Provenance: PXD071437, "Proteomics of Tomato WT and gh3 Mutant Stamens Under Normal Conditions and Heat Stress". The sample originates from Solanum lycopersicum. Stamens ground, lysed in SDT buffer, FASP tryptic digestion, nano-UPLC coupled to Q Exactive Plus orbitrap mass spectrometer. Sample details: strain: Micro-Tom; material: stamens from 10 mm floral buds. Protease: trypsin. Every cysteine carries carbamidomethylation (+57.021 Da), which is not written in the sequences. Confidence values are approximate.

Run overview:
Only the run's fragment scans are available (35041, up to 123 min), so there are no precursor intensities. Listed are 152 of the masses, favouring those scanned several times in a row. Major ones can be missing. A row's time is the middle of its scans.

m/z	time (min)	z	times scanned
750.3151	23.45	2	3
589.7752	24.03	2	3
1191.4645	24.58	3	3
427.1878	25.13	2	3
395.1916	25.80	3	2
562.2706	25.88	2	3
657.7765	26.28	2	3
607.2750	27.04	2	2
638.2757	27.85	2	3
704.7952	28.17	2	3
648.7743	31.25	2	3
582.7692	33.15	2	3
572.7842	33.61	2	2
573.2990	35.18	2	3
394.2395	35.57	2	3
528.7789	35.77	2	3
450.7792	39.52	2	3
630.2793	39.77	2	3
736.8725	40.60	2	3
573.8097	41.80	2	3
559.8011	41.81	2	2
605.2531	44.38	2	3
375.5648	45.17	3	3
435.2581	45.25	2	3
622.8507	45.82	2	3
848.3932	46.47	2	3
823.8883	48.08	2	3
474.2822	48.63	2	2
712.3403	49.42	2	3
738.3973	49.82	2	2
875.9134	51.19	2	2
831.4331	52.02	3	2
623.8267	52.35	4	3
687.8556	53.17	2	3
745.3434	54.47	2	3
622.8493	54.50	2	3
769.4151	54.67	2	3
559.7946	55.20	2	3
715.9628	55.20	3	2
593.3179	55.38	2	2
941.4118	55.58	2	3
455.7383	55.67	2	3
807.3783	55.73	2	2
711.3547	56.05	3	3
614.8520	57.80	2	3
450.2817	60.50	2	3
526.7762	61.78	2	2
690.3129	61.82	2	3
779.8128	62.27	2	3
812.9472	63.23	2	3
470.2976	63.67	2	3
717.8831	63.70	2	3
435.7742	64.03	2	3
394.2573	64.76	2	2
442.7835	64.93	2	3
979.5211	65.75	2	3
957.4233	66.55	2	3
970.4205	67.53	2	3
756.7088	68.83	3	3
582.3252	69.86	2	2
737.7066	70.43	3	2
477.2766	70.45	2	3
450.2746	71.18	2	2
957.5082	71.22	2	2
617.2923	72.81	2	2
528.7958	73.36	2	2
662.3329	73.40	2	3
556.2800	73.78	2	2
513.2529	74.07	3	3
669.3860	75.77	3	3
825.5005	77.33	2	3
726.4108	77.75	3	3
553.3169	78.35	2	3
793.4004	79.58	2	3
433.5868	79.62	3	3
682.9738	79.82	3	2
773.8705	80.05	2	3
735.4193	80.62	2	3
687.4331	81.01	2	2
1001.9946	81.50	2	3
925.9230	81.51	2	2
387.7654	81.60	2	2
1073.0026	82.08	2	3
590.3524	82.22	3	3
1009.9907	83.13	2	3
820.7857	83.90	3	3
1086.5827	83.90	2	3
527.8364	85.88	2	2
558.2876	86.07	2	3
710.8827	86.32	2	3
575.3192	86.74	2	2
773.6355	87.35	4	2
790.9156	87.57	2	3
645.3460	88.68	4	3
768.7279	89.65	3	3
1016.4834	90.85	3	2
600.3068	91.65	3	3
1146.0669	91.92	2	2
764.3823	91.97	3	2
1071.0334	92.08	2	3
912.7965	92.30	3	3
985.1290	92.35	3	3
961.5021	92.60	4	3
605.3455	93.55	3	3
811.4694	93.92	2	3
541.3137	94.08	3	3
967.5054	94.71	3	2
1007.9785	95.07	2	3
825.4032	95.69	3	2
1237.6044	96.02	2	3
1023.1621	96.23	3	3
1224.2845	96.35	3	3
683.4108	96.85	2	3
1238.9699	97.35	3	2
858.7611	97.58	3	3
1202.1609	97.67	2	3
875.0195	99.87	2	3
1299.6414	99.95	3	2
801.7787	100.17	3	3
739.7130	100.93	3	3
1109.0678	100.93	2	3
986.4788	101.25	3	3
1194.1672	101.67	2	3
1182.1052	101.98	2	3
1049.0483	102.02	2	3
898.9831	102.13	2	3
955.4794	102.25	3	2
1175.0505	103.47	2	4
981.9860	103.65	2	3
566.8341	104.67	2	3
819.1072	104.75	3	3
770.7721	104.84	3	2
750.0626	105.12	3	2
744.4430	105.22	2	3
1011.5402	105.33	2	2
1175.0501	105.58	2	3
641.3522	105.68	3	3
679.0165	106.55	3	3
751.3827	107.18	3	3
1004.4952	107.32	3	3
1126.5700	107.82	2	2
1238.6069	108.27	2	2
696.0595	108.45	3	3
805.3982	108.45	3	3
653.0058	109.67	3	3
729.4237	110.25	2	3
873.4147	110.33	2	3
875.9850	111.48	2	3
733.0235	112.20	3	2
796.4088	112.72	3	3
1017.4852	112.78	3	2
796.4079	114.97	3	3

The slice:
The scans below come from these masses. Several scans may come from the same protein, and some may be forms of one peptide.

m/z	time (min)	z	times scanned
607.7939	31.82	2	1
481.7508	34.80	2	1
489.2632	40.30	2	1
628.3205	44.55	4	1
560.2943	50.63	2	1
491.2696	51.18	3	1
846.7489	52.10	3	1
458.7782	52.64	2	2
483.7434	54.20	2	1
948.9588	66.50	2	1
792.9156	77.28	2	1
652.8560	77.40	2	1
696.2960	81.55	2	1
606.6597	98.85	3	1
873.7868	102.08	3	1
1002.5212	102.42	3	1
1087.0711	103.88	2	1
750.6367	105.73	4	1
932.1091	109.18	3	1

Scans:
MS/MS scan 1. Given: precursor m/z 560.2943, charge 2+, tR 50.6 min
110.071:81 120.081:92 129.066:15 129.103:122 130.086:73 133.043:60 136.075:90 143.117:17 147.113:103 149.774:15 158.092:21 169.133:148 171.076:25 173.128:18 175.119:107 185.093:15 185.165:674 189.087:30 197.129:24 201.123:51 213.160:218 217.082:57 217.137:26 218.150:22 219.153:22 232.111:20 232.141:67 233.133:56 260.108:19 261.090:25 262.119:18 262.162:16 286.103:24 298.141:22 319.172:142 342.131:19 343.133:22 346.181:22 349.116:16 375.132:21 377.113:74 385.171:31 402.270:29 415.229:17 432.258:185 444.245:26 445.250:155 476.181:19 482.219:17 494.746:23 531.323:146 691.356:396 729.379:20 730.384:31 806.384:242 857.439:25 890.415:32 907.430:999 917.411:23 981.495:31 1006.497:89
Interpreted peaks: 175.12 is y1, 232.14 is y2, 319.17 is y3, 432.26 is y4, 531.32 is y5, 691.36 is y6, 346.18 is y6^2+, 806.38 is y7, 907.43 is y8, 1006.50 is y9, 213.16 is b2, 158.09 is y1-17, 415.23 is y4-17, 494.75 is y9-18^2+, 185.17 is a2, 173.13 is internal VT-28, 189.09 is internal TD-28, 201.12 is internal VT, 217.08 is internal TD, 232.11 is internal CV-28, 260.11 is internal CV, 375.13 is internal DCV, 377.11 is internal TDC, 476.18 is internal VTDC, 133.04 is Imm-C(cam)
Candidates, best first:
1) LVTDCVLSGR, 0.99

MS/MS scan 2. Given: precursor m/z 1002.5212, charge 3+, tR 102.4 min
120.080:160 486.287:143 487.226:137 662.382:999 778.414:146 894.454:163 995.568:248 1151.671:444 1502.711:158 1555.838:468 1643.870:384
Interpreted peaks: 662.38 is y6, 995.57 is y9, 1555.84 is y15, 778.41 is y15^2+, 487.23 is b6-18, 120.08 is Imm-F
Candidates, best first:
1) ATAGGFLITEGTMISPTSAGFPHVPGIFTK, 0.60
2) something unlisted, 0.40

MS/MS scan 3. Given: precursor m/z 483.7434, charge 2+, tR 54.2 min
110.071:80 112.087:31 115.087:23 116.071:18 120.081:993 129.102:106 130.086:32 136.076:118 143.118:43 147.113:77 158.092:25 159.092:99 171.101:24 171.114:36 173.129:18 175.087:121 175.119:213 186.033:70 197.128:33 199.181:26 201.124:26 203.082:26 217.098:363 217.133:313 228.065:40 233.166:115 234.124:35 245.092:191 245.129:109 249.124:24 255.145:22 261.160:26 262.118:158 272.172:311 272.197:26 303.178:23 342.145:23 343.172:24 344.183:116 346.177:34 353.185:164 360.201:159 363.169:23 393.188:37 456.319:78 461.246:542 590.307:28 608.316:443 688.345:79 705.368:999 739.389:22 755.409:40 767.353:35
Interpreted peaks: 175.12 is y1, 303.18 is y3, 360.20 is y4, 461.25 is y5, 608.32 is y6, 705.37 is y7, 353.19 is y7^2+, 262.12 is b2, 158.09 is y1-17, 343.17 is y4-17, 590.31 is y6-18, 688.35 is y7-17, 344.18 is y7-18^2+, 245.09 is b2-17, 342.15 is b3-17, 234.12 is a2, 217.13 is internal PF-28, 245.13 is internal PF, 249.12 is internal FT, 346.18 is internal PFT, 363.17 is internal FTGG, 112.09 is Imm-R-17, 120.08 is Imm-F
Candidates, best first:
1) FNPFTGGAR, 0.99

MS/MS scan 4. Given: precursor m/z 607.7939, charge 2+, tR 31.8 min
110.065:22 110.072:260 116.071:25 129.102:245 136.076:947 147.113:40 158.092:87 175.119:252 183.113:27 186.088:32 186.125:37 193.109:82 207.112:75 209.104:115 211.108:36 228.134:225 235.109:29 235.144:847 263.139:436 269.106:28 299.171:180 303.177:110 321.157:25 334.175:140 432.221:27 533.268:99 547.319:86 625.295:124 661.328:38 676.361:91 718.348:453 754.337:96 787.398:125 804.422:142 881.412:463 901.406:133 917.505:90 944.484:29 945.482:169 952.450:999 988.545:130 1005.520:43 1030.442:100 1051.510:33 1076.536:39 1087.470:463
Interpreted peaks: 175.12 is y1, 303.18 is y3, 432.22 is y4, 533.27 is y5, 661.33 is y6, 718.35 is y7, 881.41 is y8, 952.45 is y9, 1051.51 is y10, 263.14 is b2, 334.18 is b3, 158.09 is y1-17, 235.14 is a2, 186.09 is internal GQ, 207.11 is internal AY-28, 235.11 is internal AY, 136.08 is Imm-Y
Candidates, best first:
1) YVAYGQTEAGR, 0.99
Apparently also in the isolation window: LNALQEASGGKK/2 at m/z 608.34, with 147.11 is y1, 228.13 is b2, 299.17 is b3, 547.32 is y6, 676.36 is y7, 804.42 is y8, 917.51 is y9, 988.55 is y10

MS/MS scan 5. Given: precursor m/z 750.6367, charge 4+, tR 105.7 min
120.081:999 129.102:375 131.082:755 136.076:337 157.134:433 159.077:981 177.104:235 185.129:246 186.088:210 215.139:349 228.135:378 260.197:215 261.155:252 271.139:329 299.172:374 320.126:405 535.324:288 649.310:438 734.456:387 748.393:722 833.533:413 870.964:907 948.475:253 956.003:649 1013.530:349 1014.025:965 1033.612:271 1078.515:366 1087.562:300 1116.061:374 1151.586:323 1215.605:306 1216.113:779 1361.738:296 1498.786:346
Interpreted peaks: 260.20 is y2, 535.32 is y4, 1361.74 is y12, 1498.79 is y13, 870.96 is y15^2+, 956.00 is y17^2+, 1013.53 is y18^2+, 1215.61 is y22^2+, 159.08 is b2, 129.10 is y1-18, 131.08 is a2, 157.13 is internal AL-28, 185.13 is internal AL, 186.09 is internal NA, 228.14 is internal LN, 299.17 is internal ALN, 320.13 is internal GFD, 120.08 is Imm-F, 136.08 is Imm-Y, 1216.11 is y22^2+ iso1
Candidates, best first:
1) SALNAIEAGFDGIEIHGAHGYLIDQFLK, 0.90

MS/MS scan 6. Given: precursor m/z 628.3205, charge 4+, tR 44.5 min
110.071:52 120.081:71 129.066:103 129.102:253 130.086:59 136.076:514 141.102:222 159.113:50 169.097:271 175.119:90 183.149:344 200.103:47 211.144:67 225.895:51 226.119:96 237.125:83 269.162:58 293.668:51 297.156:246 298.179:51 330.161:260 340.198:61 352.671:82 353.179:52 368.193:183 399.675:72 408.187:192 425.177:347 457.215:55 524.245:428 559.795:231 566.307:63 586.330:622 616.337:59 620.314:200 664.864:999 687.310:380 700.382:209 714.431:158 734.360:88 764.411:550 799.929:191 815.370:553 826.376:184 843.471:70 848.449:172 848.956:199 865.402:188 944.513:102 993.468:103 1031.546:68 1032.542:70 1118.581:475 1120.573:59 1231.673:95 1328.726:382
Interpreted peaks: 175.12 is y1, 586.33 is y5, 293.67 is y5^2+, 714.43 is y6, 843.47 is y7, 944.51 is y8, 1031.55 is y9, 1118.58 is y10, 559.80 is y10^2+, 1231.67 is y11, 616.34 is y11^2+, 1328.73 is y12, 664.86 is y12^2+, 700.38 is y13^2+, 764.41 is y15^2+, 799.93 is y16^2+, 848.45 is y17^2+, 425.18 is b4, 524.25 is b5, 687.31 is b6, 815.37 is b7, 408.19 is b7^2+, 399.68 is b7-17^2+, 129.07 is internal AG, 141.10 is internal PA-28, 169.10 is internal PA, 183.15 is internal PI-28, 200.10 is internal AGA, 211.14 is internal PI, 226.12 is internal QP, 297.16 is internal QPA, 368.19 is internal PAGAA, 110.07 is Imm-H, 136.08 is Imm-Y, 848.96 is y17^2+ iso1, 1032.54 is y9 iso1
Candidates, best first:
1) ASHEVYQPAGAAPISSTEKPISNR, 0.99

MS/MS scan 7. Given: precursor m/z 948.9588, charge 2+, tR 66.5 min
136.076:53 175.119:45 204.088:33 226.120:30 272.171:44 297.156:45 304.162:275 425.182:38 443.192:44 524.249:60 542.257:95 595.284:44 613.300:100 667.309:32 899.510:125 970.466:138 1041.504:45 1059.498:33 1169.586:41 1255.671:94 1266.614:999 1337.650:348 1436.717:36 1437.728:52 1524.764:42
Interpreted peaks: 175.12 is y1, 304.16 is y2, 667.31 is y5, 970.47 is y8, 1041.50 is y9, 1266.61 is y11, 1337.65 is y12, 1436.72 is y13, 443.19 is b6-18, 542.26 is b7-18, 613.30 is b8-18, 226.12 is internal PQ, 297.16 is internal APQ, 1437.73 is y13 iso1
Candidates, best first:
1) AGTSGSVAPQAGFVTFDER, 0.90

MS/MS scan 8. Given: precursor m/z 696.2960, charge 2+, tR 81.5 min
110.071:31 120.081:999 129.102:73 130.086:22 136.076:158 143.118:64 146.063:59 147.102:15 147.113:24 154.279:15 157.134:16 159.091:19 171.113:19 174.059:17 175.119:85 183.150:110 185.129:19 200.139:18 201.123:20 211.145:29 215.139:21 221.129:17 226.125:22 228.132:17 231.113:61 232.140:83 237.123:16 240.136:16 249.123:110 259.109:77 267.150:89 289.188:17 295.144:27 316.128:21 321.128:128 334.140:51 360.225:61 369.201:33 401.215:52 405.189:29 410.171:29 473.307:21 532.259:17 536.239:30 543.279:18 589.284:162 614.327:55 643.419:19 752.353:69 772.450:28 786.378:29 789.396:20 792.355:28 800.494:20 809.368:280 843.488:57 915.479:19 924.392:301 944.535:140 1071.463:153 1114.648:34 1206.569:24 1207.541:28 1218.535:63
Interpreted peaks: 175.12 is y1, 232.14 is y2, 369.20 is y3, 532.26 is y4, 589.28 is y5, 295.14 is y5^2+, 752.35 is y6, 809.37 is y7, 405.19 is y7^2+, 924.39 is y8, 1071.46 is y9, 536.24 is y9^2+, 1218.54 is y10, 174.06 is b1, 321.13 is b2, 146.06 is a1, 410.17 is internal FFD, 110.07 is Imm-H, 120.08 is Imm-F, 136.08 is Imm-Y
Candidates, best first:
1) (ac)-MFFDGYGYHGR, 0.99

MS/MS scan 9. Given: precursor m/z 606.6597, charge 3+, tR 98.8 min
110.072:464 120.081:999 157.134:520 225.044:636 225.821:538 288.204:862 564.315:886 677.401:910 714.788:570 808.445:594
Interpreted peaks: 288.20 is y2, 564.32 is y4, 677.40 is y5, 808.45 is y6, 157.13 is a2, 110.07 is Imm-H, 120.08 is Imm-F
Candidates, best first:
1) LASLHIDYPMLFELR, 0.90

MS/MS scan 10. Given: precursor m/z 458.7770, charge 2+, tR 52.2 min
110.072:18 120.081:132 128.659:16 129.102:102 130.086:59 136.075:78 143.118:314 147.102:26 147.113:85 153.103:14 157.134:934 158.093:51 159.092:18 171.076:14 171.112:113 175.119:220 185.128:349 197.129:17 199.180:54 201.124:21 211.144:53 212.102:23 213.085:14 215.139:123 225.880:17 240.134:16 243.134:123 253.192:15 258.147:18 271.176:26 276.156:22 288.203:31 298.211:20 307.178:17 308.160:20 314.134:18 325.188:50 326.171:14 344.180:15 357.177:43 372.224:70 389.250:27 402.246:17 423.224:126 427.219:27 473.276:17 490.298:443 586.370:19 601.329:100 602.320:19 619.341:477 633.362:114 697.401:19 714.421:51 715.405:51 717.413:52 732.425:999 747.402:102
Interpreted peaks: 175.12 is y1, 288.20 is y2, 389.25 is y3, 490.30 is y4, 619.34 is y5, 732.43 is y6, 185.13 is b2, 298.21 is b3, 158.09 is y1-17, 271.18 is y2-17, 372.22 is y3-17, 473.28 is y4-17, 601.33 is y5-18, 602.32 is y5-17, 714.42 is y6-18, 715.41 is y6-17, 157.13 is a2, 197.13 is internal TL-18, 215.14 is internal TL, 243.13 is internal LE, 326.17 is internal LET-18, 344.18 is internal LET
Candidates, best first:
1) AILETTLR, 0.99

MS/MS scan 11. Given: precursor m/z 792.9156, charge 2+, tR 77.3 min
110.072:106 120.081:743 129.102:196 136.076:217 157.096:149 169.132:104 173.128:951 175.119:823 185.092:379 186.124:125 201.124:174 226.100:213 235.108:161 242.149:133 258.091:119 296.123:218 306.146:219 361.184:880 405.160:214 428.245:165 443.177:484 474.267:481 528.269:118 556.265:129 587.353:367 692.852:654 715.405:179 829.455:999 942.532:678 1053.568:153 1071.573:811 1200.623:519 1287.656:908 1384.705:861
Interpreted peaks: 175.12 is y1, 361.18 is y3, 474.27 is y4, 587.35 is y5, 715.41 is y6, 829.46 is y7, 942.53 is y8, 1071.57 is y9, 1200.62 is y10, 1287.66 is y11, 1384.71 is y12, 692.85 is y12^2+, 201.12 is b2, 1053.57 is y9-18, 173.13 is a2, 157.10 is internal PS-28, 185.09 is internal PS, 242.15 is internal QI, 443.18 is internal PSEE, 556.27 is internal PSEEL
Candidates, best first:
1) SLPSEELNQIIGER, 0.99

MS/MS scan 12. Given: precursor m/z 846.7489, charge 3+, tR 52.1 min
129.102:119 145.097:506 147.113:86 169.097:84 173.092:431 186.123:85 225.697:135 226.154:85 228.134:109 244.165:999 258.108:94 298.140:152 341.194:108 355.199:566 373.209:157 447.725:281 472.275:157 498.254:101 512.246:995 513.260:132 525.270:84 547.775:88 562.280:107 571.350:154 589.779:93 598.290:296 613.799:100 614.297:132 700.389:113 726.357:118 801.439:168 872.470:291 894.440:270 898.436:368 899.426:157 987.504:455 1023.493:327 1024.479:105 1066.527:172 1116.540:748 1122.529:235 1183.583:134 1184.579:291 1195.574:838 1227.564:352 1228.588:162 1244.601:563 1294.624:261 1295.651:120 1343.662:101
Interpreted peaks: 147.11 is y1, 244.17 is y2, 373.21 is y3, 472.28 is y4, 571.35 is y5, 700.39 is y6, 801.44 is y7, 872.47 is y8, 987.50 is y9, 1116.54 is y10, 1244.60 is y11, 1343.66 is y12, 1183.58 is y22^2+, 173.09 is b2, 898.44 is b9, 498.25 is b10^2+, 1066.53 is b11, 1195.57 is b12, 598.29 is b12^2+, 1294.62 is b13, 129.10 is y1-18, 226.15 is y2-18, 355.20 is y3-18, 1227.56 is y11-17, 613.80 is y11-18^2+, 614.30 is y11-17^2+, 589.78 is b12-17^2+, 145.10 is a2, 169.10 is internal AP, 228.13 is internal VQ, 258.11 is internal QE, 298.14 is internal PAE, 341.19 is internal PSR, 525.27 is internal PAEVQ
Candidates, best first:
1) TAPSRPSNSPAEVQEDATEVVEPK, 0.99

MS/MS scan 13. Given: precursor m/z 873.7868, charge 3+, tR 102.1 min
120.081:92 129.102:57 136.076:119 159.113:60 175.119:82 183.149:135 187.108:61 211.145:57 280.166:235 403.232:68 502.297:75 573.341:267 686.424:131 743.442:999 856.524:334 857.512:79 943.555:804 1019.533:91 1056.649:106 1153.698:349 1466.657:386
Interpreted peaks: 175.12 is y1, 403.23 is y3, 502.30 is y4, 573.34 is y5, 686.42 is y6, 743.44 is y7, 856.52 is y8, 943.56 is y9, 1056.65 is y10, 1153.70 is y11, 187.11 is b2, 1019.53 is b10, 1466.66 is b14, 159.11 is a2, 183.15 is internal PL-28, 211.15 is internal PL
Candidates, best first:
1) VSPAIDHLDAMDSNPLSLGLAVVER, 0.99

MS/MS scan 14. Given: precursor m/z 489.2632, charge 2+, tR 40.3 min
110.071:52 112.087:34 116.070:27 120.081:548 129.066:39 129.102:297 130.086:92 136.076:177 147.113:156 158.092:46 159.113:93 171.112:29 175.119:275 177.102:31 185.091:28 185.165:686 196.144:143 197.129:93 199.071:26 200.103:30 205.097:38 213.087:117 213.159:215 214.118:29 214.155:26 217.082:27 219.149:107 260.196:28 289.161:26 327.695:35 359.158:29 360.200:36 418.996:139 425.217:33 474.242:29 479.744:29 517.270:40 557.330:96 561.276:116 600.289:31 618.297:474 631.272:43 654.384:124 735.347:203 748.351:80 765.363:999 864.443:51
Interpreted peaks: 175.12 is y1, 289.16 is y2, 360.20 is y3, 474.24 is y4, 561.28 is y5, 618.30 is y6, 765.36 is y7, 864.44 is y8, 213.16 is b2, 158.09 is y1-17, 600.29 is y6-18, 185.17 is a2, 177.10 is internal FG-28, 205.10 is internal FG, 112.09 is Imm-R-17, 120.08 is Imm-F
Candidates, best first:
1) LVFGSNANR, 0.99

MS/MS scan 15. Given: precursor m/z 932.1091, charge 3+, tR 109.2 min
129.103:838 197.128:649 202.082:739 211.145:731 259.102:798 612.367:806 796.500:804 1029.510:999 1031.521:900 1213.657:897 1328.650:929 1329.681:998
Interpreted peaks: 1213.66 is y11, 1328.65 is y12, 202.08 is b2, 259.10 is b3
Candidates, best first:
1) SNGQPVYNFCVTVDDATMAISHVIR, 0.60
2) something unlisted, 0.40

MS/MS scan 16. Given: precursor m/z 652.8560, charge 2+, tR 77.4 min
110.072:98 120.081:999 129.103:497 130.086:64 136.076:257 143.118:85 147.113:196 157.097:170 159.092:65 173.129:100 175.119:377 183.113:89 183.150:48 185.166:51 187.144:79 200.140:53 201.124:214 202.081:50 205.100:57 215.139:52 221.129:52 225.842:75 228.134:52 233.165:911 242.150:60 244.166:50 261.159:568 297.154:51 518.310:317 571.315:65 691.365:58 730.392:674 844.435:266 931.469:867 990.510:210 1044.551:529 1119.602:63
Interpreted peaks: 175.12 is y1, 518.31 is y4, 730.39 is y6, 844.44 is y7, 931.47 is y8, 1044.55 is y9, 261.16 is b2, 233.17 is a2, 173.13 is internal IS-28, 183.11 is internal IS-18, 201.12 is internal IS, 202.08 is internal SN, 120.08 is Imm-F
Candidates, best first:
1) LFISNPDLVMR, 0.99

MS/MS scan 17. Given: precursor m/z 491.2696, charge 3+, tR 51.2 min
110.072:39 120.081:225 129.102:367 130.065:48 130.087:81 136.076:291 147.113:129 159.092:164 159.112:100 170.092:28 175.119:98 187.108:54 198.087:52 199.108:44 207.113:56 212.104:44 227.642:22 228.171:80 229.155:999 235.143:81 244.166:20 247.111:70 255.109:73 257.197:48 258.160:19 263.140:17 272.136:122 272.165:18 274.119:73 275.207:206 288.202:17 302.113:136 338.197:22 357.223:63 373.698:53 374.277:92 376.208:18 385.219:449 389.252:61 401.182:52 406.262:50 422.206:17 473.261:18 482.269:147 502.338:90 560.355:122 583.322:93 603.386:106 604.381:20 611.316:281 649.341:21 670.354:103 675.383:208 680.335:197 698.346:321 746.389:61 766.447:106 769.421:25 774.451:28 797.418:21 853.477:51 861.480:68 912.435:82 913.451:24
Interpreted peaks: -
Candidates, best first: unknown

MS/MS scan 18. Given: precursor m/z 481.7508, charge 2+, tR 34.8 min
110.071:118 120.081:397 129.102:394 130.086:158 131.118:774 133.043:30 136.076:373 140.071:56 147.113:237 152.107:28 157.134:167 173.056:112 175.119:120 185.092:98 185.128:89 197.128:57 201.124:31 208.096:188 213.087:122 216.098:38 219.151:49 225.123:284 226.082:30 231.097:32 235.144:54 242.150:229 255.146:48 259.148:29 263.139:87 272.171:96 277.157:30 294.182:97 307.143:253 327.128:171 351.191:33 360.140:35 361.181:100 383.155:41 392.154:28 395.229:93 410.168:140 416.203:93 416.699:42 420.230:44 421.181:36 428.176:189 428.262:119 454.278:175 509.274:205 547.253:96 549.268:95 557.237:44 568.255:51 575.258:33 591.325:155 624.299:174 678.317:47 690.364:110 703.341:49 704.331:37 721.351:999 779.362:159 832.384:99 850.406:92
Interpreted peaks: 147.11 is y1, 294.18 is y2, 395.23 is y3, 509.27 is y4, 624.30 is y5, 721.35 is y6, 361.18 is y6^2+, 242.15 is b2, 129.10 is y1-18, 130.09 is y1-17, 277.16 is y2-17, 703.34 is y6-18, 704.33 is y6-17, 832.38 is y7-17, 416.20 is y7-18^2+, 416.70 is y7-17^2+, 225.12 is b2-17, 327.13 is internal PDN, 428.18 is internal PDNT, 120.08 is Imm-F
Candidates, best first:
1) LQPDNTFK, 0.99

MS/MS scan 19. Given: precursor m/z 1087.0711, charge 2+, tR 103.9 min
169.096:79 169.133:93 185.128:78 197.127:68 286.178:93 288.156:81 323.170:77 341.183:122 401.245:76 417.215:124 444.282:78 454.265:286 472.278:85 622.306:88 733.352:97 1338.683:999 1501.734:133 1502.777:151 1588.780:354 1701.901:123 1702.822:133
Interpreted peaks: 622.31 is y6, 1338.68 is y12, 1501.73 is y13, 1588.78 is y14, 185.13 is b2, 472.28 is b5, 341.18 is b4-18, 454.27 is b5-18, 444.28 is a5, 288.16 is internal LSS
Candidates, best first:
1) ALSSLLSYPLYETLTSTEGK, 0.90

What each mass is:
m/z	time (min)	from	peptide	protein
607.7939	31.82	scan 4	YVAYGQTEAGR	OPR3
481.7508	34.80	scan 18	LQPDNTFK	Uncharacterized protein (A0A3Q7GQT9)
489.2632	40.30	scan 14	LVFGSNANR	Uncharacterized protein (A0A3Q7ETU6)
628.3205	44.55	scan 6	ASHEVYQPAGAAPISSTEKPISNR	OPR3
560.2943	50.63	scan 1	LVTDCVLSGR	Uncharacterized protein (A0A3Q7GQT9)
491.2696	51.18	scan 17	unassigned	-
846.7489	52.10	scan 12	TAPSRPSNSPAEVQEDATEVVEPK	Uncharacterized protein (A0A3Q7ETU6)
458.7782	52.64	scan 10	AILETTLR	Uncharacterized protein (A0A3Q7ETU6)
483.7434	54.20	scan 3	FNPFTGGAR	Uncharacterized protein (A0A3Q7ETU6)
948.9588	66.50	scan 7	AGTSGSVAPQAGFVTFDER	glutamate--tRNA ligase (A0A3Q7EUN5)
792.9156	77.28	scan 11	SLPSEELNQIIGER	glutamate--tRNA ligase (A0A3Q7EUN5)
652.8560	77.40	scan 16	LFISNPDLVMR	OPR3
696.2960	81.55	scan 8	(ac)-MFFDGYGYHGR	Uncharacterized protein (A0A3Q7ETU6)
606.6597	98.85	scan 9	LASLHIDYPMLFELR	Uncharacterized protein (A0A3Q7ETU6)
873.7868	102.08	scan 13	VSPAIDHLDAMDSNPLSLGLAVVER	OPR3
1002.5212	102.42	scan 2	ATAGGFLITEGTMISPTSAGFPHVPGIFTK (uncertain)	OPR3, if the peptide is right
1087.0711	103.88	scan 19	ALSSLLSYPLYETLTSTEGK	glutamate--tRNA ligase (A0A3Q7EUN5)
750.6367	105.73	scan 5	SALNAIEAGFDGIEIHGAHGYLIDQFLK	OPR3
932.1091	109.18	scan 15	SNGQPVYNFCVTVDDATMAISHVIR (uncertain)	glutamate--tRNA ligase (A0A3Q7EUN5), if the peptide is right

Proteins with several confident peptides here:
- Scans 1 and 18: 2 peptides of Uncharacterized protein (A0A3Q7GQT9). These scans cover residues 77-84 and 143-152 of its 387 residues.
- Scans 3, 8, 9, 10, 12 and 14: 6 peptides of Uncharacterized protein (LOC101248524, A0A3Q7ETU6). These scans cover residues 1-11, 46-60, 130-137, 193-225 and 276-284 of its 317 residues.
- Scans 4, 5, 6, 13 and 16: 5 peptides of 12-oxophytodienoate reductase 3 (OPR3, Q9FEW9). These scans cover residues 113-136, 170-197, 238-262, 284-294 and 344-354 of its 396 residues. Scan 2 may belong here too.
- Scans 7, 11 and 19: 3 peptides of glutamate--tRNA ligase (A0A3Q7EUN5). These scans cover residues 505-518, 553-572 and 651-669 of its 694 residues. Scan 15 may belong here too.